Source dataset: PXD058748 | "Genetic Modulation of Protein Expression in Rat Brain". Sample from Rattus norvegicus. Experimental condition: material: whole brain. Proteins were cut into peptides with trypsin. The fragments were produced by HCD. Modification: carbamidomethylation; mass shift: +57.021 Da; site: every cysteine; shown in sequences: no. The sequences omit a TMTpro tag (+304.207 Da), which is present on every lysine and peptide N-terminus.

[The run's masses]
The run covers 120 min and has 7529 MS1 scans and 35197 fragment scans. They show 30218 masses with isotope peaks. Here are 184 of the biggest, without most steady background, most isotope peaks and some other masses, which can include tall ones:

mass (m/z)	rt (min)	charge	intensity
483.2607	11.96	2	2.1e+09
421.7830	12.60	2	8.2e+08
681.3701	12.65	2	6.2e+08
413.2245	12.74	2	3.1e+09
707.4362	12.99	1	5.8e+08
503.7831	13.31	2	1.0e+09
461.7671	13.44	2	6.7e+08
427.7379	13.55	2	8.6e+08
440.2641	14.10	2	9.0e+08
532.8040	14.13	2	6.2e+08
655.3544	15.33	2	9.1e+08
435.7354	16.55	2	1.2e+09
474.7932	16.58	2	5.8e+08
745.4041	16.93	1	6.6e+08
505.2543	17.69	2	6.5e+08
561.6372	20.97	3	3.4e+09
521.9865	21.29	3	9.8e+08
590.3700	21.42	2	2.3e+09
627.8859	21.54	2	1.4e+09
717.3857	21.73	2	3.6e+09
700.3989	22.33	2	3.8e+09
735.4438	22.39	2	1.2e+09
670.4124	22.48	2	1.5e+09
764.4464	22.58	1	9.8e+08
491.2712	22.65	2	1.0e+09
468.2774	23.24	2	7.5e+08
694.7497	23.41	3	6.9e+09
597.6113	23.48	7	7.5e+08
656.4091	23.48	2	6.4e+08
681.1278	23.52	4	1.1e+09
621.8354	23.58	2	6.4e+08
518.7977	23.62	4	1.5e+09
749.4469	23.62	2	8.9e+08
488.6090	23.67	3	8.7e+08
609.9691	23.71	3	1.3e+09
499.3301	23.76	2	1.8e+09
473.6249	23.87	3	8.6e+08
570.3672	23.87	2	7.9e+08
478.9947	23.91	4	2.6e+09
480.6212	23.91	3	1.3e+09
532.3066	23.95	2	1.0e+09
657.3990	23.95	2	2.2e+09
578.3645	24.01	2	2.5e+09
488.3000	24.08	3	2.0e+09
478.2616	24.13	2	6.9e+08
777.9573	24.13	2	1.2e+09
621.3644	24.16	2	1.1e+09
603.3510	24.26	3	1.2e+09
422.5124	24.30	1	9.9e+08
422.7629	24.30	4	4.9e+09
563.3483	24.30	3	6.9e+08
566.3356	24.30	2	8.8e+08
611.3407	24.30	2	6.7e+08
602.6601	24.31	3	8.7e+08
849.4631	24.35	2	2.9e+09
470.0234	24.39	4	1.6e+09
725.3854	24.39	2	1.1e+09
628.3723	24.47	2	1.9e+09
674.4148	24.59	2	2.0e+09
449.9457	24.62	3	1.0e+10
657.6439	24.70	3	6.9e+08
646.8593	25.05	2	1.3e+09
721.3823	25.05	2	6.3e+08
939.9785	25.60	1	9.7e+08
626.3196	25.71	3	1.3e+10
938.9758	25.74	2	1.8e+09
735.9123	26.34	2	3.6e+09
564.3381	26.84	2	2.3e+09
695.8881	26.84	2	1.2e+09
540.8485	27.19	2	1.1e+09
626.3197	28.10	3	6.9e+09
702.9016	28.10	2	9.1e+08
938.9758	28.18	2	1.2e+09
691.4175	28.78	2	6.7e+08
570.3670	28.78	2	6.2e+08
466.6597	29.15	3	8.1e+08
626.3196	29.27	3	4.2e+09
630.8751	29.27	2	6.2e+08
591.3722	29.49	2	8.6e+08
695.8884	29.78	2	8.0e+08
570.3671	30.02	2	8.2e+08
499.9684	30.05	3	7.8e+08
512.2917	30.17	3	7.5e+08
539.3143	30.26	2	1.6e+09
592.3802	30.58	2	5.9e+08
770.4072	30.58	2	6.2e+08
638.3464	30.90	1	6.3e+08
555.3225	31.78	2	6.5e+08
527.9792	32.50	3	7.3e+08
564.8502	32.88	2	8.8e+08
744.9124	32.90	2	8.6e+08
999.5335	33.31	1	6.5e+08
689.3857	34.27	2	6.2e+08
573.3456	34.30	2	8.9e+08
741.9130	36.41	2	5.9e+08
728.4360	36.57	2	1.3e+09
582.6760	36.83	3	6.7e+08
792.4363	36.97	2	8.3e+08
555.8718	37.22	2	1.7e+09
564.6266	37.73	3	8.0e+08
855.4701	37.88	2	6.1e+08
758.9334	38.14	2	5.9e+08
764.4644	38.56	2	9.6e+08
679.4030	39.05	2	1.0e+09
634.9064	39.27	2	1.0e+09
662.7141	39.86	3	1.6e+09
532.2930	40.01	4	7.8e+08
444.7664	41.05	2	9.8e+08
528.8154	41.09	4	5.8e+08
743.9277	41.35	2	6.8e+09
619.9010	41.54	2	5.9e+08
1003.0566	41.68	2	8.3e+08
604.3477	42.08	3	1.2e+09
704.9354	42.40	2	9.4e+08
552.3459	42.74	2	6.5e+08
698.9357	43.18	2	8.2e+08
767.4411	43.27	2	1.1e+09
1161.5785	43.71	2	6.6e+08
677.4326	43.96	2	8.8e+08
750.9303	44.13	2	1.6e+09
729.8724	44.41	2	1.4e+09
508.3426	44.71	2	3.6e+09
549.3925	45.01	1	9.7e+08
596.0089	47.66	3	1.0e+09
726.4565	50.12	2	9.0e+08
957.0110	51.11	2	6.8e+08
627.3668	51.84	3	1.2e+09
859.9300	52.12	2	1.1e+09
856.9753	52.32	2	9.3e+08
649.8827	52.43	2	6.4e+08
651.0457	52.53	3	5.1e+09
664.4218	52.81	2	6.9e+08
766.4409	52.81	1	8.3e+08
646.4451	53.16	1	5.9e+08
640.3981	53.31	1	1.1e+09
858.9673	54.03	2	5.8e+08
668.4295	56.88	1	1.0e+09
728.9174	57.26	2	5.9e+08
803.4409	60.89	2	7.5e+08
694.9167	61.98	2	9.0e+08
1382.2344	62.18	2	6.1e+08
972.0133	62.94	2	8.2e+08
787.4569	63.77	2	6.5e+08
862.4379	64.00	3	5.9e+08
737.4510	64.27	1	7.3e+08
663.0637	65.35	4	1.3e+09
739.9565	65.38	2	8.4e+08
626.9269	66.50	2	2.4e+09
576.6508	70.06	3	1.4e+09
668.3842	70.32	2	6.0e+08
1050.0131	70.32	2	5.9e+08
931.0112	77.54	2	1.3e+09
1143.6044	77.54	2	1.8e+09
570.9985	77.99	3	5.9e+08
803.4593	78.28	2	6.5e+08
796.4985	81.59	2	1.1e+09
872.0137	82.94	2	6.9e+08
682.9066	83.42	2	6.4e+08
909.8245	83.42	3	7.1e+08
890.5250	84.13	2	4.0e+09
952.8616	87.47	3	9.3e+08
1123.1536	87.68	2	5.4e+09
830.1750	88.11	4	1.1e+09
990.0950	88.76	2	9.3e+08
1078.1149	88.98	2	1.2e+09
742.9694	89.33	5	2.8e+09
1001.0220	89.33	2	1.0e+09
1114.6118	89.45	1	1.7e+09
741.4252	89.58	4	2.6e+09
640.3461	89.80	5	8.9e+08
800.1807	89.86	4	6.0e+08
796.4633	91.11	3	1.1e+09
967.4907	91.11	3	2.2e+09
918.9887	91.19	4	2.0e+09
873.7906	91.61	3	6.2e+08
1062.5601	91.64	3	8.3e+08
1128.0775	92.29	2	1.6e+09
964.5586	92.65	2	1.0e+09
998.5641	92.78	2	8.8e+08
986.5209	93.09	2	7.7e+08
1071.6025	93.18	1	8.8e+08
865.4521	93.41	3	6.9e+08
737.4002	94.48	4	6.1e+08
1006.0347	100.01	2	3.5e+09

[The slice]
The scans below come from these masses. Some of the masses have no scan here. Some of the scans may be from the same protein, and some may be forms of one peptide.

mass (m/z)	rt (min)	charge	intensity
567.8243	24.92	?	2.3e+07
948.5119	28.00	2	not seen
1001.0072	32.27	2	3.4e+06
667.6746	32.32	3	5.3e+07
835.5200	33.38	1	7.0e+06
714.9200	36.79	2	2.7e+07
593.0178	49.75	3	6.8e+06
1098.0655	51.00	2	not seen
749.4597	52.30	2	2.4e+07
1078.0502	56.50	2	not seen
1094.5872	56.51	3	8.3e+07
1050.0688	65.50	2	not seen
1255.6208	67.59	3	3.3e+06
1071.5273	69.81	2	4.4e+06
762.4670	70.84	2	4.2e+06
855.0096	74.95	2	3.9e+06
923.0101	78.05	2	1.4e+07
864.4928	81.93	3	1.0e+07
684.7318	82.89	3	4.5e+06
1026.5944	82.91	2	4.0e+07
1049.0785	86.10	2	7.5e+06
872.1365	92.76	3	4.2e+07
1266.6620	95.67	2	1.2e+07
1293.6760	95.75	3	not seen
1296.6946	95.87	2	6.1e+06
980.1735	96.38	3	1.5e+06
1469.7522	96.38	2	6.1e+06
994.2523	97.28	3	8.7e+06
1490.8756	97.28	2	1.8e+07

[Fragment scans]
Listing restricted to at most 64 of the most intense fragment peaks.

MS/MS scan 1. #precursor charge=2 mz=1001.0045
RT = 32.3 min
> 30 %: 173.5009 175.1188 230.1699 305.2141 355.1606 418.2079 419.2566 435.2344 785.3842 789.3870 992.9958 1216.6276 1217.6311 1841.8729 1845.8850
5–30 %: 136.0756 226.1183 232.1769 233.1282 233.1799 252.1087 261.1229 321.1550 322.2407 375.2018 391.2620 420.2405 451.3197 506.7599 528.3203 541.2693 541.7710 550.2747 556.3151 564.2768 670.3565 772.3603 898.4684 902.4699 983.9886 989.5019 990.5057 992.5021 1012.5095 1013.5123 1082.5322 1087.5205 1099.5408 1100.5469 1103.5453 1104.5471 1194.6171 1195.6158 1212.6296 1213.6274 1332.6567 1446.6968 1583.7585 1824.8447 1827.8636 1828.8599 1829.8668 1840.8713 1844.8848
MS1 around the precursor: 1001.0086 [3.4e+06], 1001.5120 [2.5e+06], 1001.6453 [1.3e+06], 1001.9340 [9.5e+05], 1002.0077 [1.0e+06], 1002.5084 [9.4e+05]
Ranking:
1. NHNDLNSLPQEPYR (near certain, 99%)
Source protein: Lysosomal alpha-glucosidase (Gaa, Q6P7A9)
Ion assignments: [(175.1188, "y1"), (435.2344, "y3"), (564.2768, "y4"), (789.3870, "y6"), (902.4699, "y7"), (989.5019, "y8"), (1103.5453, "y9"), (1216.6276, "y10"), (419.2566, "b1"), (556.3151, "b2"), (670.3565, "b3"), (785.3842, "b4"), (898.4684, "b5"), (1012.5095, "b6"), (1099.5408, "b7"), (550.2747, "b7(2+)"), (1212.6296, "b8"), (321.1550, "y2-17"), (418.2079, "y3-17"), (772.3603, "y6-17"), (541.2693, "b7-18(2+)"), (1194.6171, "b8-18"), (391.2620, "a1"), (528.3203, "a2"), (992.5021, "p-17(2+)"), (226.1183, "PQ internal"), (233.1282, "PY-28 internal"), (252.1087, "HN internal"), (261.1229, "PY internal"), (355.1606, "PQE internal"), (136.0756, "imm Y"), (305.2141, "whole tag"), (541.7710, "b7-18(2+) iso1"), (1013.5123, "b6 iso1"), (1100.5469, "b7 iso1"), (1104.5471, "y9 iso1"), (1195.6158, "b8-18 iso1")]

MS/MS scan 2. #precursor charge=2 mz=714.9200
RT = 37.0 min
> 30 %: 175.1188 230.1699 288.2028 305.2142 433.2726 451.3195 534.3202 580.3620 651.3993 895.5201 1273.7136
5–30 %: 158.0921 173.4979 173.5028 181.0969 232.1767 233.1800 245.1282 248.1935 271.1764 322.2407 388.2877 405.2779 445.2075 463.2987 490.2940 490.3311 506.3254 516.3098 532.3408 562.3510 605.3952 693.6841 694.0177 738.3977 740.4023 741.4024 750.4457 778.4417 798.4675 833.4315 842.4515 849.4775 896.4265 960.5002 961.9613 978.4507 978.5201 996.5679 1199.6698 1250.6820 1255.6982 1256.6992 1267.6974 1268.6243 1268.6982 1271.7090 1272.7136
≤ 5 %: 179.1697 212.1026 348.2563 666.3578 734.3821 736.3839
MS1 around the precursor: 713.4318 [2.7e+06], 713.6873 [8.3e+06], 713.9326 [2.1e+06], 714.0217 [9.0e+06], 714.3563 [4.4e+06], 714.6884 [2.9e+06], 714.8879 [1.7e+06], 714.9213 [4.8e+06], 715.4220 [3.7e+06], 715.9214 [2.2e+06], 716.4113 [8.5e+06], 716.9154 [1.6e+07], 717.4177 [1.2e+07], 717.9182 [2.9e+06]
Ranking:
1. QTPFAEK (near certain, 99%)
Source protein: MAP kinase-activating death domain protein (Madd, O08873)
Ion assignments: [(451.3195, "y1"), (580.3620, "y2"), (651.3993, "y3"), (798.4675, "y4"), (895.5201, "y5"), (996.5679, "y6"), (433.2726, "b1"), (534.3202, "b2"), (778.4417, "b4"), (849.4775, "b5"), (978.5201, "b6"), (562.3510, "y2-18"), (516.3098, "b2-18"), (405.2779, "a1"), (506.3254, "a2"), (750.4457, "a4"), (245.1282, "PF internal"), (445.2075, "PFAE internal"), (305.2142, "whole tag")]

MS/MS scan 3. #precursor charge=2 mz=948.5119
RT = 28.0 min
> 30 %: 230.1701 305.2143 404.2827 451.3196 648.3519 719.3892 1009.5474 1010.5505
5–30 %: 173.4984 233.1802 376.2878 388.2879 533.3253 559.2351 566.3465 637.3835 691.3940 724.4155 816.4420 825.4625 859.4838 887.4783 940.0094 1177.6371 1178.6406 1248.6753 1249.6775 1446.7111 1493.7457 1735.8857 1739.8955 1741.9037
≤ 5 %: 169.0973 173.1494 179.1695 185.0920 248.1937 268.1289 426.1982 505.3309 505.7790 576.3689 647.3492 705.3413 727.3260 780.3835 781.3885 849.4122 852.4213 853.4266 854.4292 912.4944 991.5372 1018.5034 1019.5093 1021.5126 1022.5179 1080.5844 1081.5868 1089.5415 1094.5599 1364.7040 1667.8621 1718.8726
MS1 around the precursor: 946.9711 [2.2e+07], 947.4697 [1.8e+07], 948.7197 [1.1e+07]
Ranking:
1. VEDAPAPSTSADK (near certain, 99%)
Source protein: Nuclear autoantigenic sperm protein (Nasp, Q66HD3)
Ion assignments: [(451.3196, "y1"), (566.3465, "y2"), (637.3835, "y3"), (724.4155, "y4"), (825.4625, "y5"), (912.4944, "y6"), (1009.5474, "y7"), (1080.5844, "y8"), (1177.6371, "y9"), (1248.6753, "y10"), (404.2827, "b1"), (533.3253, "b2"), (648.3519, "b3"), (719.3892, "b4"), (816.4420, "b5"), (887.4783, "b6"), (991.5372, "y7-18"), (376.2878, "a1"), (505.3309, "a2"), (691.3940, "a4"), (859.4838, "a6"), (169.0973, "AP internal"), (185.0920, "PS internal"), (559.2351, "PSTSAD internal"), (305.2143, "whole tag"), (1010.5505, "y7 iso1"), (1081.5868, "y8 iso1"), (1178.6406, "y9 iso1")]

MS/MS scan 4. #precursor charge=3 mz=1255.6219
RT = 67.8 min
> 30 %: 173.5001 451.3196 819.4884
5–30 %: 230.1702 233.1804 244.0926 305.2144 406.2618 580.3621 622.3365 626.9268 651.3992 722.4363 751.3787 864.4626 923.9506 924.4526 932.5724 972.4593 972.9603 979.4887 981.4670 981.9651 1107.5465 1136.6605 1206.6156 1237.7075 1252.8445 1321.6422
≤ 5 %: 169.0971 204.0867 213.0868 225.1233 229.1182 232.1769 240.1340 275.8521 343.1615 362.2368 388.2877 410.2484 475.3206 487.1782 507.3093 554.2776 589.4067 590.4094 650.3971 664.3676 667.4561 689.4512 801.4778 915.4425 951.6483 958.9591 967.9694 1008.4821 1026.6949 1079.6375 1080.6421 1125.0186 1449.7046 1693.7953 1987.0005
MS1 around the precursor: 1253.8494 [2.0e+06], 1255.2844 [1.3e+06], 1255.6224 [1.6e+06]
Ranking:
1. TTDELDQVDQNEM[Oxidation]VSASESQTGFLPAAEK (very likely, 90%)
Source protein: High affinity cationic amino acid transporter 1 (Slc7a1, P30823)
Ion assignments: [(451.3196, "y1"), (580.3621, "y2"), (651.3992, "y3"), (722.4363, "y4"), (819.4884, "y5"), (410.2484, "y5(2+)"), (932.5724, "y6"), (1079.6375, "y7"), (1136.6605, "y8"), (1237.7075, "y9"), (406.2618, "b1"), (507.3093, "b2"), (622.3365, "b3"), (751.3787, "b4"), (864.4626, "b5"), (979.4887, "b6"), (1107.5465, "b7"), (1206.6156, "b8"), (1321.6422, "b9"), (1449.7046, "b10"), (801.4778, "y5-18"), (169.0971, "PA internal"), (229.1182, "LD internal"), (240.1340, "PAA internal"), (244.0926, "DQ internal"), (343.1615, "DQV internal"), (487.1782, "DQNE internal"), (305.2144, "whole tag"), (1080.6421, "y7 iso1")]

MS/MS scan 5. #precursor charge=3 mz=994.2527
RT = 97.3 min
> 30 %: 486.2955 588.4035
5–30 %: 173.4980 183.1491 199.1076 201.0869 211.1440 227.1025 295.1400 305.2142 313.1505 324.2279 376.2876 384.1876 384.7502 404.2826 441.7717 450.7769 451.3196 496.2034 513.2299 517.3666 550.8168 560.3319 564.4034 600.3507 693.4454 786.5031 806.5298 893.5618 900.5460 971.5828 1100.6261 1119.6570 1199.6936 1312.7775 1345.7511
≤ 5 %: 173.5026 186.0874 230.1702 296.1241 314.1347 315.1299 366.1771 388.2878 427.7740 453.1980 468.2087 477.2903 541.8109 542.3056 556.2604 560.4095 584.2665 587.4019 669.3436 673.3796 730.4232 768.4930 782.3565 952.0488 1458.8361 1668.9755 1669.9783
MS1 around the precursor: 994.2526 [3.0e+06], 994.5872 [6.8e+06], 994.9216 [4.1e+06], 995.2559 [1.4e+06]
Ranking:
1. VIAPTNAEVLPILPEPESLELK (near certain, 99%)
Source protein: MAP kinase-activating death domain protein (Madd, O08873)
Ion assignments: [(451.3196, "y1"), (564.4034, "y2"), (693.4454, "y3"), (806.5298, "y4"), (893.5618, "y5"), (1119.6570, "y7"), (560.3319, "y7(2+)"), (1345.7511, "y9"), (673.3796, "y9(2+)"), (1458.8361, "y10"), (1668.9755, "y12"), (404.2826, "b1"), (517.3666, "b2"), (588.4035, "b3"), (786.5031, "b5"), (900.5460, "b6"), (971.5828, "b7"), (1100.6261, "b8"), (1199.6936, "b9"), (1312.7775, "b10"), (768.4930, "b5-18"), (376.2876, "a1"), (560.4095, "a3"), (183.1491, "LP-28 internal"), (186.0874, "NA internal"), (199.1076, "PT internal"), (201.0869, "AE internal"), (211.1440, "LP internal"), (227.1025, "PE internal"), (295.1400, "PTN-18 internal"), (296.1241, "PES-18 internal"), (313.1505, "PTN internal"), (314.1347, "PES internal"), (315.1299, "NAE internal"), (324.2279, "LPI internal"), (384.1876, "APTN internal"), (453.1980, "PEPE internal"), (513.2299, "PTNAE internal"), (556.2604, "PESLE internal"), (669.3436, "PESLEL internal"), (305.2142, "whole tag"), (1669.9783, "y12 iso1")]

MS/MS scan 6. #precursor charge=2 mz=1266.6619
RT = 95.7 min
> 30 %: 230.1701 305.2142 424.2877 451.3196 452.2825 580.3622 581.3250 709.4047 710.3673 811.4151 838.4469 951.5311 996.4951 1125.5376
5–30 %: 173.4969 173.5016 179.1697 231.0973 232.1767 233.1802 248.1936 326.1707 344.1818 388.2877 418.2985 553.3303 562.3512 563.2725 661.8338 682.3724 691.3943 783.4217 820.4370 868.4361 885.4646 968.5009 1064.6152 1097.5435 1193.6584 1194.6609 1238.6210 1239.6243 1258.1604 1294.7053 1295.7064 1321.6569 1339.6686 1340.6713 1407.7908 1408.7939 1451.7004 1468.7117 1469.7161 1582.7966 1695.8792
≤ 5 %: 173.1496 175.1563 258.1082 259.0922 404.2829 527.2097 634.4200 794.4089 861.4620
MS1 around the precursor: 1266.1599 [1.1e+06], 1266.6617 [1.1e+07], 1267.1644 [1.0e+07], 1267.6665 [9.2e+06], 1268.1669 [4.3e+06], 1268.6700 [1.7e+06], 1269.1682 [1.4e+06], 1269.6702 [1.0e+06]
Ranking:
1. FEETGQELTELLEEEK (near certain, 99%)
Source protein: ADP-ribosylation factor-like protein 3 (Arl3, P37996)
Ion assignments: [(451.3196, "y1"), (580.3622, "y2"), (709.4047, "y3"), (838.4469, "y4"), (951.5311, "y5"), (1064.6152, "y6"), (1193.6584, "y7"), (1294.7053, "y8"), (1407.7908, "y9"), (861.4620, "y12(2+)"), (452.2825, "b1"), (581.3250, "b2"), (710.3673, "b3"), (811.4151, "b4"), (868.4361, "b5"), (996.4951, "b6"), (1125.5376, "b7"), (1238.6210, "b8"), (1339.6686, "b9"), (1468.7117, "b10"), (562.3512, "y2-18"), (691.3943, "y3-18"), (820.4370, "y4-18"), (1321.6569, "b9-18"), (424.2877, "a1"), (553.3303, "a2"), (682.3724, "a3"), (783.4217, "a4"), (968.5009, "a6"), (1097.5435, "a7"), (1258.1604, "p-17(2+)"), (231.0973, "ET internal"), (258.1082, "QE internal"), (259.0922, "EE internal"), (326.1707, "ELT-18 internal"), (344.1818, "ELT internal"), (305.2142, "whole tag"), (1194.6609, "y7 iso1"), (1239.6243, "b8 iso1"), (1295.7064, "y8 iso1"), (1340.6713, "b9 iso1"), (1408.7939, "y9 iso1"), (1469.7161, "b10 iso1")]

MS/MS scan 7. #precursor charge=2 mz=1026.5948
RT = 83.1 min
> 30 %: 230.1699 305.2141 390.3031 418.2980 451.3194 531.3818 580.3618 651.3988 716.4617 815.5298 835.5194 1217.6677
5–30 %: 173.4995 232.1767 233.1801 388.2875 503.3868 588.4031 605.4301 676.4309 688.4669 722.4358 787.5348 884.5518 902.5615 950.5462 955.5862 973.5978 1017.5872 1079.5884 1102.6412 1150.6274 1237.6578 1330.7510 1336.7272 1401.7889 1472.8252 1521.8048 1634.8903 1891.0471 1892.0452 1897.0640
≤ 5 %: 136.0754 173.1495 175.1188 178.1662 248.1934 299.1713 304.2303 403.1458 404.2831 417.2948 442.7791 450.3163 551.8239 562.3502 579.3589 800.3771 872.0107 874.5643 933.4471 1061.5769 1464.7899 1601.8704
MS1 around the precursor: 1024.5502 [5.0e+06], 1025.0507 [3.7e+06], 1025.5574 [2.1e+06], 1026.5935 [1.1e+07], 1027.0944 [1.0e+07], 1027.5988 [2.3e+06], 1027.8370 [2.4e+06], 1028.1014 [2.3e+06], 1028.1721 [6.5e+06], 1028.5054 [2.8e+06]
Ranking:
1. LLGQVSAEDLAAEK (near certain, 99%)
Source protein: Biliverdin reductase A (Blvra, F7EW70)
Ion assignments: [(451.3194, "y1"), (580.3618, "y2"), (651.3988, "y3"), (722.4358, "y4"), (835.5194, "y5"), (950.5462, "y6"), (1079.5884, "y7"), (1150.6274, "y8"), (1237.6578, "y9"), (1336.7272, "y10"), (1464.7899, "y11"), (1521.8048, "y12"), (1634.8903, "y13"), (418.2980, "b1"), (531.3818, "b2"), (588.4031, "b3"), (716.4617, "b4"), (815.5298, "b5"), (902.5615, "b6"), (973.5978, "b7"), (1102.6412, "b8"), (1217.6677, "b9"), (1330.7510, "b10"), (1401.7889, "b11"), (1472.8252, "b12"), (1601.8704, "b13"), (562.3502, "y2-18"), (1061.5769, "y7-18"), (884.5518, "b6-18"), (955.5862, "b7-18"), (390.3031, "a1"), (503.3868, "a2"), (688.4669, "a4"), (787.5348, "a5"), (874.5643, "a6"), (1017.5872, "p-18(2+)"), (299.1713, "LGQ internal"), (403.1458, "SAED internal"), (305.2141, "whole tag")]

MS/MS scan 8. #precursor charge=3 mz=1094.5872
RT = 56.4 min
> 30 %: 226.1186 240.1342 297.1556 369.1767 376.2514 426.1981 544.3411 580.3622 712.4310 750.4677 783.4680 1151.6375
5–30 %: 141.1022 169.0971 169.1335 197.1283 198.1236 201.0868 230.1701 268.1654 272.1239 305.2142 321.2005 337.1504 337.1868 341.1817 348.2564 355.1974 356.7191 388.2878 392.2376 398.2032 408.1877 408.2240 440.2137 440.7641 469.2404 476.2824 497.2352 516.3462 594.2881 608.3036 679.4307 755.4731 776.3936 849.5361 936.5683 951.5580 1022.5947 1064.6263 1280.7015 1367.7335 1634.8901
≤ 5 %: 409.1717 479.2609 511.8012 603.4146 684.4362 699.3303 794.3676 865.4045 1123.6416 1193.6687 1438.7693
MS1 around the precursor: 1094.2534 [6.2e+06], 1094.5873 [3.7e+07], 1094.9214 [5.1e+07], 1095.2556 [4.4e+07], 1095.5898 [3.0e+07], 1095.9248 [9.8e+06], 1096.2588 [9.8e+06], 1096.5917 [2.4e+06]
Ranking:
1. APAPAAPAAEPQAEAPVASSEQSVAVKE (near certain, 99%)
Source protein: Brain acid soluble protein 1 (Basp1, Q05175)
Ion assignments: [(580.3622, "y2"), (679.4307, "y3"), (750.4677, "y4"), (849.5361, "y5"), (936.5683, "y6"), (1064.6263, "y7"), (1193.6687, "y8"), (1280.7015, "y9"), (1367.7335, "y10"), (1438.7693, "y11"), (1634.8901, "y13"), (376.2514, "b1"), (544.3411, "b3"), (712.4310, "b5"), (783.4680, "b6"), (951.5580, "b8"), (1022.5947, "b9"), (1151.6375, "b10"), (348.2564, "a1"), (516.3462, "a3"), (684.4362, "a5"), (755.4731, "a6"), (1123.6416, "a10"), (141.1022, "PA-28 internal"), (169.0971, "PA internal"), (169.1335, "PV-28 internal"), (197.1283, "PV internal"), (198.1236, "PQ-28 internal"), (201.0868, "AE internal"), (226.1186, "PQ internal"), (240.1342, "APA internal"), (268.1654, "APV internal"), (272.1239, "AAE internal"), (297.1556, "PQA internal"), (337.1868, "PAPA internal"), (355.1974, "PVAS internal"), (369.1767, "PAAE internal"), (408.2240, "PAPAA internal"), (426.1981, "AEPQ internal"), (479.2609, "PAAPAA internal"), (497.2352, "PQAEA internal"), (594.2881, "PAAEPQ internal"), (603.4146, "AVK internal"), (305.2142, "whole tag")]

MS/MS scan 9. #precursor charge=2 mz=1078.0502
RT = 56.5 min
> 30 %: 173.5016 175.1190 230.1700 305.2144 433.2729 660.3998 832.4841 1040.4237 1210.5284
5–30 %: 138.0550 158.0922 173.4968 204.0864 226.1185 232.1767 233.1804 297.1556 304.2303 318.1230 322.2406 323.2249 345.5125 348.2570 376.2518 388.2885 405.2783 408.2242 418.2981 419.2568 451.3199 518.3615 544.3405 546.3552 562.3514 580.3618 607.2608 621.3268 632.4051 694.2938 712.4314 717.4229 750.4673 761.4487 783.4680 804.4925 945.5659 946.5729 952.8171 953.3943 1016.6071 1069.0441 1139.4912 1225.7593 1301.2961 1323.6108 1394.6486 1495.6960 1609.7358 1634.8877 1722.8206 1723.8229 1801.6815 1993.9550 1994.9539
Ranking:
1. QLNTAIAVSQMSSGQCR (near certain, 99%)
Source protein: Huntingtin-interacting protein 1-related protein (Hip1r, Q99PW9)
Ion assignments: [(175.1190, "y1"), (607.2608, "y5"), (694.2938, "y6"), (953.3943, "y8"), (1040.4237, "y9"), (1139.4912, "y10"), (1210.5284, "y11"), (1323.6108, "y12"), (1394.6486, "y13"), (1495.6960, "y14"), (1609.7358, "y15"), (1722.8206, "y16"), (433.2729, "b1"), (546.3552, "b2"), (660.3998, "b3"), (761.4487, "b4"), (832.4841, "b5"), (945.5659, "b6"), (1016.6071, "b7"), (158.0922, "y1-17"), (318.1230, "y2-17"), (405.2783, "a1"), (518.3615, "a2"), (632.4051, "a3"), (804.4925, "a5"), (1069.0441, "p-18(2+)"), (305.2144, "whole tag"), (946.5729, "b6 iso1"), (1723.8229, "y16 iso1")]

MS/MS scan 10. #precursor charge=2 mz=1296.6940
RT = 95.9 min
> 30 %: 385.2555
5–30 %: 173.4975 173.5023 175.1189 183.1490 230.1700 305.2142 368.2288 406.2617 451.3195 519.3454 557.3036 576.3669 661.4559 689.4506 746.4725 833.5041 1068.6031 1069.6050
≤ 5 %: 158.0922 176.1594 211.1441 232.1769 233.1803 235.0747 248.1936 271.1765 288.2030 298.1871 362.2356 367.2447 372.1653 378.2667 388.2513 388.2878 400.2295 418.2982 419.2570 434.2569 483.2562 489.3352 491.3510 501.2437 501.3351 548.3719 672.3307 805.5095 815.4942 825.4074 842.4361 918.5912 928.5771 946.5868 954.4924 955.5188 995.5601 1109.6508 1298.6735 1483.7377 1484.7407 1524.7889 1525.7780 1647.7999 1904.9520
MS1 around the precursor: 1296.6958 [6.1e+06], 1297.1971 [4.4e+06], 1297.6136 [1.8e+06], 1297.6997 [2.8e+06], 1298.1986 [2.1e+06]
Ranking:
1. TLGLGSLYGENDLLGLDGDPLR (near certain, 99%)
Source protein: Rho guanine nucleotide exchange factor 11 (Arhgef11, Q9ES67)
Ion assignments: [(175.1189, "y1"), (288.2030, "y2"), (385.2555, "y3"), (557.3036, "y5"), (672.3307, "y6"), (842.4361, "y8"), (955.5188, "y9"), (1068.6031, "y10"), (1483.7377, "y14"), (406.2617, "b1"), (519.3454, "b2"), (576.3669, "b3"), (689.4506, "b4"), (746.4725, "b5"), (833.5041, "b6"), (946.5868, "b7"), (1109.6508, "b8"), (1524.7889, "b12"), (158.0922, "y1-17"), (271.1765, "y2-17"), (367.2447, "y3-18"), (368.2288, "y3-17"), (483.2562, "y4-17"), (825.4074, "y8-17"), (501.3351, "b2-18"), (815.4942, "b6-18"), (928.5771, "b7-18"), (378.2667, "a1"), (491.3510, "a2"), (548.3719, "a3"), (661.4559, "a4"), (805.5095, "a6"), (918.5912, "a7"), (183.1490, "PL-28 internal"), (211.1441, "PL internal"), (305.2142, "whole tag"), (1069.6050, "y10 iso1"), (1484.7407, "y14 iso1")]

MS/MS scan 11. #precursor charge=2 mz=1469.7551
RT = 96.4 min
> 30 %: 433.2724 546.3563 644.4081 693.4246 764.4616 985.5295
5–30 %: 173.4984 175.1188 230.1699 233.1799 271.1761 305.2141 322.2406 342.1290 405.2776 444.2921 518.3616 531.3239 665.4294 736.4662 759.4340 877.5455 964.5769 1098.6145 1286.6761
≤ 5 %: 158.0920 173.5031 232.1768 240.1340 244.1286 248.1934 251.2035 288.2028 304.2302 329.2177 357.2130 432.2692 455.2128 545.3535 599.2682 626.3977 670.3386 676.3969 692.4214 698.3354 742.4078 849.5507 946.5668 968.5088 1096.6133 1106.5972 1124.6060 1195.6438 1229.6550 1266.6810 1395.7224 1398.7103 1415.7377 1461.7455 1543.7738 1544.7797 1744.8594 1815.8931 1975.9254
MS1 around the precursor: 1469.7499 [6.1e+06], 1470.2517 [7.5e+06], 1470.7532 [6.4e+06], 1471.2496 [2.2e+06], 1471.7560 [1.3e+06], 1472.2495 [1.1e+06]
Ranking:
1. QLFALSCAAEEQGMLPEDLSGVIR (near certain, 99%)
Source protein: Guanine nucleotide-binding protein G(i) subunit alpha-2 (Gnai2, P04897)
Ion assignments: [(175.1188, "y1"), (288.2028, "y2"), (444.2921, "y4"), (531.3239, "y5"), (644.4081, "y6"), (759.4340, "y7"), (985.5295, "y9"), (1098.6145, "y10"), (1229.6550, "y11"), (1286.6761, "y12"), (1543.7738, "y14"), (433.2724, "b1"), (546.3563, "b2"), (693.4246, "b3"), (764.4616, "b4"), (877.5455, "b5"), (964.5769, "b6"), (1124.6060, "b7"), (1195.6438, "b8"), (1266.6810, "b9"), (1395.7224, "b10"), (158.0920, "y1-17"), (271.1761, "y2-17"), (626.3977, "y6-18"), (742.4078, "y7-17"), (968.5088, "y9-17"), (676.3969, "b3-17"), (946.5668, "b6-18"), (1106.5972, "b7-18"), (405.2776, "a1"), (518.3616, "a2"), (665.4294, "a3"), (736.4662, "a4"), (849.5507, "a5"), (1096.6133, "a7"), (244.1286, "SGV internal"), (342.1290, "PED internal"), (357.2130, "LSGV internal"), (455.2128, "LPED internal"), (599.2682, "PEDLSG internal"), (305.2141, "whole tag"), (1544.7797, "y14 iso1")]

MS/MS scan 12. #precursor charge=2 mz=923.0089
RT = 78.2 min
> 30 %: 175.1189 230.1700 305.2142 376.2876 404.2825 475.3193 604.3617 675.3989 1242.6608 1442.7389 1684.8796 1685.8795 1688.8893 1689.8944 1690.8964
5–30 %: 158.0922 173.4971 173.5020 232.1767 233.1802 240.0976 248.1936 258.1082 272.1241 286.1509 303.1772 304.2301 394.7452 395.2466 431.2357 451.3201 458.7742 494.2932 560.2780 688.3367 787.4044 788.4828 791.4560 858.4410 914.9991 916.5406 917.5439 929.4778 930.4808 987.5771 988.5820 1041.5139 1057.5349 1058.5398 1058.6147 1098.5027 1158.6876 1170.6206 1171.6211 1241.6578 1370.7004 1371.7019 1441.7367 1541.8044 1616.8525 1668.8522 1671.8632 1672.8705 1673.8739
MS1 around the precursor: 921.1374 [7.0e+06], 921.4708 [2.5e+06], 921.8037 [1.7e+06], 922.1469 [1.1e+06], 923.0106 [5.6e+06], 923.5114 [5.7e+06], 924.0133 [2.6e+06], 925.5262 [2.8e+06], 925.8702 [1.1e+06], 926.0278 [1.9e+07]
Ranking:
1. VAEAIQAAVQEQQR (near certain, 99%)
Source protein: Coiled-coil domain-containing protein 91 (Ccdc91, Q6AY97)
Ion assignments: [(175.1189, "y1"), (303.1772, "y2"), (431.2357, "y3"), (560.2780, "y4"), (688.3367, "y5"), (787.4044, "y6"), (858.4410, "y7"), (929.4778, "y8"), (1057.5349, "y9"), (1170.6206, "y10"), (1241.6578, "y11"), (1370.7004, "y12"), (1441.7367, "y13"), (404.2825, "b1"), (475.3193, "b2"), (604.3617, "b3"), (675.3989, "b4"), (788.4828, "b5"), (916.5406, "b6"), (987.5771, "b7"), (1058.6147, "b8"), (158.0922, "y1-17"), (286.1509, "y2-17"), (376.2876, "a1"), (240.0976, "QE-18 internal"), (258.1082, "QE internal"), (272.1241, "AEA internal"), (305.2142, "whole tag"), (988.5820, "b7 iso1")]

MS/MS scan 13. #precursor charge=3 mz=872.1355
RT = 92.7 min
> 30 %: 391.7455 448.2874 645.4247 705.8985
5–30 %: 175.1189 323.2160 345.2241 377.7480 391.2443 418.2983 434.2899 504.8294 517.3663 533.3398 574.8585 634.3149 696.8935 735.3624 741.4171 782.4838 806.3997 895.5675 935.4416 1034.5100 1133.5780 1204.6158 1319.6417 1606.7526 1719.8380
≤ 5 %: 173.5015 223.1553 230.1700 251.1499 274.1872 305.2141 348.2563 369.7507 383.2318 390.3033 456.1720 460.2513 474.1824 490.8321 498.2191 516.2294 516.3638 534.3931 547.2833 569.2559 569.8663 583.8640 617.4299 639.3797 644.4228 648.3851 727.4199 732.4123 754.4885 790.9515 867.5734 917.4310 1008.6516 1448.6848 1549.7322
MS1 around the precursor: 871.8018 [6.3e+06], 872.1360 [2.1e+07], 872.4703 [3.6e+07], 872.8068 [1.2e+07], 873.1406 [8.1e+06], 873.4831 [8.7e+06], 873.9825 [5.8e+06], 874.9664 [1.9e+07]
Ranking:
1. LVQHILGTEDAVVEATSSDAVR (near certain, 99%)
Source protein: Alpha- and gamma-adaptin-binding protein p34 (Aagab, Q9R0Z7)
Ion assignments: [(175.1189, "y1"), (274.1872, "y2"), (345.2241, "y3"), (460.2513, "y4"), (547.2833, "y5"), (634.3149, "y6"), (735.3624, "y7"), (806.3997, "y8"), (935.4416, "y9"), (1034.5100, "y10"), (1133.5780, "y11"), (1204.6158, "y12"), (1319.6417, "y13"), (1448.6848, "y14"), (1549.7322, "y15"), (1606.7526, "y16"), (1719.8380, "y17"), (418.2983, "b1"), (517.3663, "b2"), (645.4247, "b3"), (782.4838, "b4"), (391.7455, "b4(2+)"), (895.5675, "b5"), (448.2874, "b5(2+)"), (1008.6516, "b6"), (504.8294, "b6(2+)"), (533.3398, "b7(2+)"), (583.8640, "b8(2+)"), (648.3851, "b9(2+)"), (705.8985, "b10(2+)"), (741.4171, "b11(2+)"), (790.9515, "b12(2+)"), (917.4310, "y9-18"), (383.2318, "b4-17(2+)"), (574.8585, "b8-18(2+)"), (639.3797, "b9-18(2+)"), (696.8935, "b10-18(2+)"), (732.4123, "b11-18(2+)"), (390.3033, "a1"), (617.4299, "a3"), (754.4885, "a4"), (867.5734, "a5"), (223.1553, "HI-28 internal"), (251.1499, "HI internal"), (305.2141, "whole tag")]

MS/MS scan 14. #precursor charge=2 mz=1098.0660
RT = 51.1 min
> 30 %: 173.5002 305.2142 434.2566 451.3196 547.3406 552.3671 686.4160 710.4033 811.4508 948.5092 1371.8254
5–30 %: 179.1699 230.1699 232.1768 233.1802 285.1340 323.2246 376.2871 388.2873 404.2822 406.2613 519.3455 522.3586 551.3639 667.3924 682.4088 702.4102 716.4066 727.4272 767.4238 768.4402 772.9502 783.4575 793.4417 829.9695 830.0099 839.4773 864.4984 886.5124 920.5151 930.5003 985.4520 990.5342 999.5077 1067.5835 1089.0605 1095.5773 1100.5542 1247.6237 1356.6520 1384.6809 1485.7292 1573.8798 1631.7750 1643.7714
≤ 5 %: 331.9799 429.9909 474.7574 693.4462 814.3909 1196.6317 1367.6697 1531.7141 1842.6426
Ranking:
1. EIYTHFTCATDTK (near certain, 99%)
Source protein: Guanine nucleotide-binding protein G(i) subunit alpha-2 (Gnai2, P04897) (or a close relative)
Ion assignments: [(451.3196, "y1"), (552.3671, "y2"), (667.3924, "y3"), (768.4402, "y4"), (839.4773, "y5"), (999.5077, "y6"), (1100.5542, "y7"), (1247.6237, "y8"), (1384.6809, "y9"), (1485.7292, "y10"), (434.2566, "b1"), (547.3406, "b2"), (710.4033, "b3"), (811.4508, "b4"), (948.5092, "b5"), (1095.5773, "b6"), (1196.6317, "b7"), (1356.6520, "b8"), (1643.7714, "b11"), (1631.7750, "y11-17"), (793.4417, "b4-18"), (930.5003, "b5-18"), (406.2613, "a1"), (519.3455, "a2"), (682.4088, "a3"), (783.4575, "a4"), (920.5151, "a5"), (1067.5835, "a6"), (1089.0605, "p-18(2+)"), (285.1340, "HF internal"), (305.2142, "whole tag")]

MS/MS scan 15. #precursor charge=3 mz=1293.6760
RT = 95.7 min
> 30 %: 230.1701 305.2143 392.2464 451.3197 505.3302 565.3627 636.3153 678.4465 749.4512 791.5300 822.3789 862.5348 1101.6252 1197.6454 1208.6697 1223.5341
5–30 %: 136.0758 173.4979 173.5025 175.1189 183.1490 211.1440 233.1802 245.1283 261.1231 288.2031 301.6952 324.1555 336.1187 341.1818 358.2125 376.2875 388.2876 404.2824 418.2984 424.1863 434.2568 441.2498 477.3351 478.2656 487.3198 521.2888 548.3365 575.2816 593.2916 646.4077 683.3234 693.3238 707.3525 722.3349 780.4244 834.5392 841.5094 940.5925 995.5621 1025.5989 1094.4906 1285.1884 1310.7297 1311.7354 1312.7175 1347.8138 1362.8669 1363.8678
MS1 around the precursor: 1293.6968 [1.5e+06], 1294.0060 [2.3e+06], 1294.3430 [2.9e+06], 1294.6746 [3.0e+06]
Ranking:
1. SLPFIYGDIPPEM[Oxidation]VSEPLEDLDPYYINK (very likely, 90%)
Source protein: Sodium channel protein type 2 subunit alpha (Scn2a, P04775)
Ion assignments: [(451.3197, "y1"), (565.3627, "y2"), (678.4465, "y3"), (841.5094, "y4"), (1101.6252, "y6"), (392.2464, "b1"), (505.3302, "b2"), (749.4512, "b4"), (862.5348, "b5"), (1025.5989, "b6"), (1197.6454, "b8"), (1310.7297, "b9"), (548.3365, "y2-17"), (1311.7354, "y8-18"), (1312.7175, "y8-17"), (487.3198, "b2-18"), (477.3351, "a2"), (834.5392, "a5"), (183.1490, "LP-28 internal"), (211.1440, "LP internal"), (245.1283, "PF internal"), (261.1231, "PY internal"), (324.1555, "PPE internal"), (336.1187, "YGD internal"), (358.2125, "LPF internal"), (424.1863, "PYY internal"), (683.3234, "PLEDLD internal"), (693.3238, "PFIYGD internal"), (136.0758, "imm Y"), (305.2143, "whole tag")]

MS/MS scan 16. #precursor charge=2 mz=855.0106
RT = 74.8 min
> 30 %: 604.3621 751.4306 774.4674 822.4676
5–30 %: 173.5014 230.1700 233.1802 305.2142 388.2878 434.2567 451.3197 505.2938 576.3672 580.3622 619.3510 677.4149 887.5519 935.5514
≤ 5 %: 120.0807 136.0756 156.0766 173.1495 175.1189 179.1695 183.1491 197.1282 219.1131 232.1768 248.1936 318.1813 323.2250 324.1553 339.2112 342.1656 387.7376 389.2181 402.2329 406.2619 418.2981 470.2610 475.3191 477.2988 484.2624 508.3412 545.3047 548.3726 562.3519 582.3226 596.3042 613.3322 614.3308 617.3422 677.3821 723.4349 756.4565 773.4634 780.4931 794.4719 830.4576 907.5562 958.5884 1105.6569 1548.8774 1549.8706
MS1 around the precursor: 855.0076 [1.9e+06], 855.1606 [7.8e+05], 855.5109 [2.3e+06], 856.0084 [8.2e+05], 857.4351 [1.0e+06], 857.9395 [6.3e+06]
Ranking:
1. EAVFALPPEK (near certain, 99%)
Source protein: Dishevelled associated activator of morphogenesis 2 (Daam2, A0A0G2K988)
Ion assignments: [(451.3197, "y1"), (580.3622, "y2"), (677.4149, "y3"), (774.4674, "y4"), (887.5519, "y5"), (958.5884, "y6"), (1105.6569, "y7"), (434.2567, "b1"), (505.2938, "b2"), (604.3621, "b3"), (751.4306, "b4"), (822.4676, "b5"), (935.5514, "b6"), (562.3519, "y2-18"), (756.4565, "y4-18"), (406.2619, "a1"), (477.2988, "a2"), (576.3672, "a3"), (723.4349, "a4"), (794.4719, "a5"), (907.5562, "a6"), (219.1131, "FA internal"), (318.1813, "AVF internal"), (324.1553, "PPE internal"), (389.2181, "AVFA internal"), (120.0807, "imm F"), (305.2142, "whole tag")]

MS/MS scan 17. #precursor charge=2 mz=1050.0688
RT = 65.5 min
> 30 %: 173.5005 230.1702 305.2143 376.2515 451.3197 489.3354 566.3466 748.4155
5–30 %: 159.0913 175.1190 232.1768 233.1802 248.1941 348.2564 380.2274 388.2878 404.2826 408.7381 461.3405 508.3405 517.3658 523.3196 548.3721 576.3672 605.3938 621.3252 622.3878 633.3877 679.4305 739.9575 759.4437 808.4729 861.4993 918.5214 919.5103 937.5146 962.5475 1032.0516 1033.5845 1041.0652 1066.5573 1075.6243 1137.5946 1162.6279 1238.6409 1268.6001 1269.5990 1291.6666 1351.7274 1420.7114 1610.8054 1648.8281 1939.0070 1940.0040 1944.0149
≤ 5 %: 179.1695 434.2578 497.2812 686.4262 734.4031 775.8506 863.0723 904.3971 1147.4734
Ranking:
1. AISGDLTAEEELDK (near certain, 99%)
Source protein: Voltage-dependent L-type calcium channel subunit alpha-1C (Cacna1c, P22002)
Ion assignments: [(451.3197, "y1"), (566.3466, "y2"), (679.4305, "y3"), (808.4729, "y4"), (937.5146, "y5"), (1066.5573, "y6"), (1137.5946, "y7"), (1238.6409, "y8"), (1351.7274, "y9"), (1610.8054, "y12"), (376.2515, "b1"), (489.3354, "b2"), (576.3672, "b3"), (633.3877, "b4"), (748.4155, "b5"), (861.4993, "b6"), (962.5475, "b7"), (1033.5845, "b8"), (1162.6279, "b9"), (1291.6666, "b10"), (1420.7114, "b11"), (1648.8281, "b13"), (919.5103, "y5-18"), (348.2564, "a1"), (461.3405, "a2"), (548.3721, "a3"), (605.3938, "a4"), (1041.0652, "p-18(2+)"), (305.2143, "whole tag")]

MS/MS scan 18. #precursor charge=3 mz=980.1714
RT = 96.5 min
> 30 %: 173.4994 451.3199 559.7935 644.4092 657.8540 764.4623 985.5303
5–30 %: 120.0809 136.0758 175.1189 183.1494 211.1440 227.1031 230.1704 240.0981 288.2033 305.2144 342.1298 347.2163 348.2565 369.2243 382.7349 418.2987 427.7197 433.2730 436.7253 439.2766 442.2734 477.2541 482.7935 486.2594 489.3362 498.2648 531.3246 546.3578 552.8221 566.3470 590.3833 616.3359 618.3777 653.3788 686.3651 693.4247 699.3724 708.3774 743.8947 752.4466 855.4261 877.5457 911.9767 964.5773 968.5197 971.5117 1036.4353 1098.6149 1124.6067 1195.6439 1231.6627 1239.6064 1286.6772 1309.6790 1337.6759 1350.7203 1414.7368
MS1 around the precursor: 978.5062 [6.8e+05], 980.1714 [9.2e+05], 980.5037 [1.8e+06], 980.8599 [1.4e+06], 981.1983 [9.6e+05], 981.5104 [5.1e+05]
The same neutral mass as scan 11, at another charge and at about the same time. The peaks in common include scan 11's b8, y1, y2, y5, y6, y9, y10 and y12.
Ranking:
1. QLFALSCAAEEQGMLPEDLSGVIR (near certain, 99%)
Source protein: Guanine nucleotide-binding protein G(i) subunit alpha-2 (Gnai2, P04897)
Ion assignments: [(175.1189, "y1"), (288.2033, "y2"), (531.3246, "y5"), (644.4092, "y6"), (985.5303, "y9"), (1098.6149, "y10"), (1286.6772, "y12"), (1414.7368, "y13"), (433.2730, "b1"), (546.3578, "b2"), (693.4247, "b3"), (764.4623, "b4"), (877.5457, "b5"), (964.5773, "b6"), (1124.6067, "b7"), (1195.6439, "b8"), (342.1298, "PED internal"), (120.0809, "imm F"), (305.2144, "whole tag")]

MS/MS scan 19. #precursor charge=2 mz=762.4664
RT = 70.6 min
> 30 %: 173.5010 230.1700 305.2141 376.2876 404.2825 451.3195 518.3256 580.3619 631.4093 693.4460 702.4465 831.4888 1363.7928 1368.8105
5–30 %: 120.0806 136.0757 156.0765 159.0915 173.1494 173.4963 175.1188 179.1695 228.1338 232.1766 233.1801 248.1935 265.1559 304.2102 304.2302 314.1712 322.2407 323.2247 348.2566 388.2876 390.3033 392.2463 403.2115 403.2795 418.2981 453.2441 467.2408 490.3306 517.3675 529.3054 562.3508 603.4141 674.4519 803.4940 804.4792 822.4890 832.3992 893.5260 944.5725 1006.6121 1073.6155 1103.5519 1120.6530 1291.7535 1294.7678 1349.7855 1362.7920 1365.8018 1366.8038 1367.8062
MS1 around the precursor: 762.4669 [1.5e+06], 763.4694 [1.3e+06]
Ranking:
1. VNLAELEK (near certain, 99%)
Source protein: Dishevelled associated activator of morphogenesis 2 (Daam2, A0A0G2K988)
Ion assignments: [(451.3195, "y1"), (580.3619, "y2"), (693.4460, "y3"), (822.4890, "y4"), (893.5260, "y5"), (1006.6121, "y6"), (1120.6530, "y7"), (404.2825, "b1"), (518.3256, "b2"), (631.4093, "b3"), (702.4465, "b4"), (831.4888, "b5"), (944.5725, "b6"), (1073.6155, "b7"), (562.3508, "y2-18"), (804.4792, "y4-18"), (376.2876, "a1"), (490.3306, "a2"), (603.4141, "a3"), (674.4519, "a4"), (803.4940, "a5"), (228.1338, "NL internal"), (314.1712, "LAE internal"), (305.2141, "whole tag")]

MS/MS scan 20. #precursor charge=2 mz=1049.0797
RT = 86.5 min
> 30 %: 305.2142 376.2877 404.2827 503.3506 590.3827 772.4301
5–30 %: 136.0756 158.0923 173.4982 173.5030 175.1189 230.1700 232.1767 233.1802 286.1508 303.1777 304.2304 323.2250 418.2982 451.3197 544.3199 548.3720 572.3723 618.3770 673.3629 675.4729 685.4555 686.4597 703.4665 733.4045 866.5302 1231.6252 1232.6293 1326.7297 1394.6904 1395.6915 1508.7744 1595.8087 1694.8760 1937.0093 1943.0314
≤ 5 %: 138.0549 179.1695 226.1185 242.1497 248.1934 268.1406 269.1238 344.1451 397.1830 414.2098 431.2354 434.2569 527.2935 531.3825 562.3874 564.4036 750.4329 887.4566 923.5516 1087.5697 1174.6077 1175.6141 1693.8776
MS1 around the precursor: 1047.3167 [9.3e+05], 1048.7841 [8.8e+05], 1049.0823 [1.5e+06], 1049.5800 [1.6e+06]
Ranking:
1. VVSIYGSSIDVELQQR (near certain, 99%)
Source protein: AP-1 complex subunit gamma (Ap1g1, A0A8I5Y697)
Ion assignments: [(175.1189, "y1"), (303.1777, "y2"), (431.2354, "y3"), (544.3199, "y4"), (673.3629, "y5"), (772.4301, "y6"), (887.4566, "y7"), (1087.5697, "y9"), (1174.6077, "y10"), (1231.6252, "y11"), (1394.6904, "y12"), (1693.8776, "y15"), (404.2827, "b1"), (503.3506, "b2"), (590.3827, "b3"), (703.4665, "b4"), (866.5302, "b5"), (923.5516, "b6"), (158.0923, "y1-17"), (286.1508, "y2-17"), (414.2098, "y3-17"), (527.2935, "y4-17"), (572.3723, "b3-18"), (685.4555, "b4-18"), (376.2877, "a1"), (562.3874, "a3"), (675.4729, "a4"), (242.1497, "LQ internal"), (344.1451, "DVE internal"), (136.0756, "imm Y"), (305.2142, "whole tag"), (1175.6141, "y10 iso1"), (1232.6293, "y11 iso1"), (1395.6915, "y12 iso1")]

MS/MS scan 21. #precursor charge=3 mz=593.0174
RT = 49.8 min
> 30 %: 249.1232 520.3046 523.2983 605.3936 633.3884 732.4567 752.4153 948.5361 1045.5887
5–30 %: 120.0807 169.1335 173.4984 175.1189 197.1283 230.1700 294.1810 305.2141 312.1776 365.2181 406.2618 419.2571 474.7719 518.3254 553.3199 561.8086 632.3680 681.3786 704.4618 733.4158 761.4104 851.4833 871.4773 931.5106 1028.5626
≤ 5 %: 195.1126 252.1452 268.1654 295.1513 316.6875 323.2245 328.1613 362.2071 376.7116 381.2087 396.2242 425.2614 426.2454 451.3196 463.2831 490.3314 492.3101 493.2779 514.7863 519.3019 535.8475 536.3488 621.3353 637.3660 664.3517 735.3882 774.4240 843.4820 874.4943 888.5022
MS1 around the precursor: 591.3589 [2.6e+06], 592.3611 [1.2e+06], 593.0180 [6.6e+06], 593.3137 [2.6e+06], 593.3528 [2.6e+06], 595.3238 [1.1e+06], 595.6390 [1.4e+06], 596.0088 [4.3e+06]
Ranking:
1. TGGIVPPVAQQLHR (near certain, 99%)
Source protein: tRNA N6-adenosine threonylcarbamoyltransferase, mitochondrial (Osgepl1, Q4V7F3)
Ion assignments: [(175.1189, "y1"), (312.1776, "y2"), (425.2614, "y3"), (553.3199, "y4"), (681.3786, "y5"), (752.4153, "y6"), (376.7116, "y6(2+)"), (851.4833, "y7"), (426.2454, "y7(2+)"), (948.5361, "y8"), (474.7719, "y8(2+)"), (1045.5887, "y9"), (523.2983, "y9(2+)"), (406.2618, "b1"), (463.2831, "b2"), (520.3046, "b3"), (633.3884, "b4"), (732.4567, "b5"), (295.1513, "y2-17"), (664.3517, "y5-17"), (735.3882, "y6-17"), (931.5106, "y8-17"), (1028.5626, "y9-17"), (514.7863, "y9-17(2+)"), (492.3101, "a3"), (605.3936, "a4"), (704.4618, "a5"), (169.1335, "VP-28 internal"), (195.1126, "PP internal"), (197.1283, "VP internal"), (268.1654, "PVA internal"), (294.1810, "VPP internal"), (328.1613, "AQQ internal"), (365.2181, "PPVA internal"), (396.2242, "PVAQ internal"), (493.2779, "PPVAQ internal"), (621.3353, "PPVAQQ internal"), (637.3660, "PVAQQL internal"), (305.2141, "whole tag")]

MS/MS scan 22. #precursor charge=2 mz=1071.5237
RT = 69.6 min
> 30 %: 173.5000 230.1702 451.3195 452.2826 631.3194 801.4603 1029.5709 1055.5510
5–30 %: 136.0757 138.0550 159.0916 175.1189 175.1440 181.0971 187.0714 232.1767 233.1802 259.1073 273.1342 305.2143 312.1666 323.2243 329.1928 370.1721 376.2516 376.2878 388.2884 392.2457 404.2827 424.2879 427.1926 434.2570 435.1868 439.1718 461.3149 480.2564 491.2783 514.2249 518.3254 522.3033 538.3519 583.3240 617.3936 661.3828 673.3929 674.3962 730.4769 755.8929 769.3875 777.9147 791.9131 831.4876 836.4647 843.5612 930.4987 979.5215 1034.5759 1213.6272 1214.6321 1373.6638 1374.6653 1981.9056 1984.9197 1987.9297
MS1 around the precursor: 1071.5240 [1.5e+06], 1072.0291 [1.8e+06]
Ranking:
1. FMADCPHTIGVEFGTR (very likely, 90%)
Source protein: Ras-related protein Rab-14 (Rab14, P61107)
Ion assignments: [(175.1189, "y1"), (480.2564, "y4"), (979.5215, "y9"), (1213.6272, "y11"), (1373.6638, "y12"), (452.2826, "b1"), (583.3240, "b2"), (769.3875, "b4"), (424.2879, "a1"), (305.2143, "whole tag"), (1214.6321, "y11 iso1"), (1374.6653, "y12 iso1")]

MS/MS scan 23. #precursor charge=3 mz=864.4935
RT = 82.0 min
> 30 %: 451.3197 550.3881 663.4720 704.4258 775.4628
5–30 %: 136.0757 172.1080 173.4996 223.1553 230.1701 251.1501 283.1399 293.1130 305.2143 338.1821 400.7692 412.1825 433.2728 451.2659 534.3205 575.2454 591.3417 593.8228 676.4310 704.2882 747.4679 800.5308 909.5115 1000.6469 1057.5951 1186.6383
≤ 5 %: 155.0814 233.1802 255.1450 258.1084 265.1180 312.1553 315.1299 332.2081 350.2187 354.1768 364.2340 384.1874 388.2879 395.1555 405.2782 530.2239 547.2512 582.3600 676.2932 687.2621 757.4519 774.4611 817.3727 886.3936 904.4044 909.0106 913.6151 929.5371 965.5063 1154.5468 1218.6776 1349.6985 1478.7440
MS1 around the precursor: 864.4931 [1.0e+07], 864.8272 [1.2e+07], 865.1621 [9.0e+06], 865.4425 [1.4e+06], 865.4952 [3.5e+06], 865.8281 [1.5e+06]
Ranking:
1. QTGLAPGQEYEISLHIVK (near certain, 99%)
Source protein: Tenascin (Tnc, A0A8I6ARC1)
Ion assignments: [(451.3197, "y1"), (550.3881, "y2"), (663.4720, "y3"), (800.5308, "y4"), (400.7692, "y4(2+)"), (913.6151, "y5"), (1000.6469, "y6"), (909.0106, "y13(2+)"), (433.2728, "b1"), (534.3205, "b2"), (591.3417, "b3"), (704.4258, "b4"), (775.4628, "b5"), (929.5371, "b7"), (1057.5951, "b8"), (1186.6383, "b9"), (1349.6985, "b10"), (1478.7440, "b11"), (757.4519, "b5-18"), (405.2782, "a1"), (676.4310, "a4"), (747.4679, "a5"), (155.0814, "PG internal"), (223.1553, "LH-28 internal"), (251.1501, "LH internal"), (258.1084, "QE internal"), (265.1180, "EY-28 internal"), (283.1399, "PGQ internal"), (293.1130, "EY internal"), (315.1299, "GQE internal"), (338.1821, "SLH internal"), (350.2187, "HIV internal"), (354.1768, "APGQ internal"), (364.2340, "LHI internal"), (412.1825, "PGQE internal"), (451.2659, "ISLH internal"), (575.2454, "PGQEY internal"), (704.2882, "PGQEYE internal"), (136.0757, "imm Y"), (305.2143, "whole tag")]

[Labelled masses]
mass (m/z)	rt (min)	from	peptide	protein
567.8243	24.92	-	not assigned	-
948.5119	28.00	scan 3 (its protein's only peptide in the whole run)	VEDAPAPSTSADK	Nasp (rests on one peptide)
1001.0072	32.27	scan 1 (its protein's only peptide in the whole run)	NHNDLNSLPQEPYR	Gaa (rests on one peptide)
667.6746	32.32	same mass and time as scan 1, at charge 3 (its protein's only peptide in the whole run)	NHNDLNSLPQEPYR	Gaa (rests on one peptide)
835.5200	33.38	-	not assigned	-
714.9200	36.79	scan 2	QTPFAEK	Madd
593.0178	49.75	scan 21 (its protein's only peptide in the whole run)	TGGIVPPVAQQLHR	Osgepl1 (rests on one peptide)
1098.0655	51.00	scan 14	EIYTHFTCATDTK	Gnai2 (or a close relative)
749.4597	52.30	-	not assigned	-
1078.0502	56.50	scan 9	QLNTAIAVSQMSSGQCR	Hip1r
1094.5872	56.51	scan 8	APAPAAPAAEPQAEAPVASSEQSVAVKE	Basp1
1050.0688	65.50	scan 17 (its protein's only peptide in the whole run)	AISGDLTAEEELDK	Cacna1c (rests on one peptide)
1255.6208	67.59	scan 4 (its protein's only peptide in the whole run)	TTDELDQVDQNEM[Oxidation]VSASESQTGFLPAAEK	Slc7a1 (rests on one peptide)
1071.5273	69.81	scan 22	FMADCPHTIGVEFGTR	Rab14
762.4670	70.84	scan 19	VNLAELEK	Daam2
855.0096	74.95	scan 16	EAVFALPPEK	Daam2
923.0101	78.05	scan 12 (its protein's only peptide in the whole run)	VAEAIQAAVQEQQR	Ccdc91 (rests on one peptide)
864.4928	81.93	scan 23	QTGLAPGQEYEISLHIVK	Tnc
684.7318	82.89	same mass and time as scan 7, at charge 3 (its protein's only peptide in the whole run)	LLGQVSAEDLAAEK	Blvra (rests on one peptide)
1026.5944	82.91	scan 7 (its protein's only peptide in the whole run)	LLGQVSAEDLAAEK	Blvra (rests on one peptide)
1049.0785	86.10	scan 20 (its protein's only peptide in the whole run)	VVSIYGSSIDVELQQR	Ap1g1 (rests on one peptide)
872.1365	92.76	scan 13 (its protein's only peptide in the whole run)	LVQHILGTEDAVVEATSSDAVR	Aagab (rests on one peptide)
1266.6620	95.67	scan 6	FEETGQELTELLEEEK	Arl3
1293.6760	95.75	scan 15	SLPFIYGDIPPEM[Oxidation]VSEPLEDLDPYYINK	Scn2a
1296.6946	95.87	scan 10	TLGLGSLYGENDLLGLDGDPLR	Arhgef11
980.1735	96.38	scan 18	QLFALSCAAEEQGMLPEDLSGVIR	Gnai2
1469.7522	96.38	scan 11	QLFALSCAAEEQGMLPEDLSGVIR	Gnai2
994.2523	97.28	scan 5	VIAPTNAEVLPILPEPESLELK	Madd
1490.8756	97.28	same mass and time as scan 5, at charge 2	VIAPTNAEVLPILPEPESLELK	Madd

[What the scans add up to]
- Scans 2 and 5: 2 peptides of MAP kinase-activating death domain protein (Madd, O08873). These scans cover residues 403-424 and 534-540 of its 1602 residues.
- Scans 11, 14 and 18: 2 peptides of Guanine nucleotide-binding protein G(i) subunit alpha-2 (Gnai2, P04897). These scans cover residues 106-129 and 319-331 of its 355 residues. 1 of the peptides could also come from a close relative.
- Scans 16 and 19: 2 peptides of Dishevelled associated activator of morphogenesis 2 (Daam2, A0A0G2K988). These scans cover residues 67-76 and 920-927 of its 1115 residues.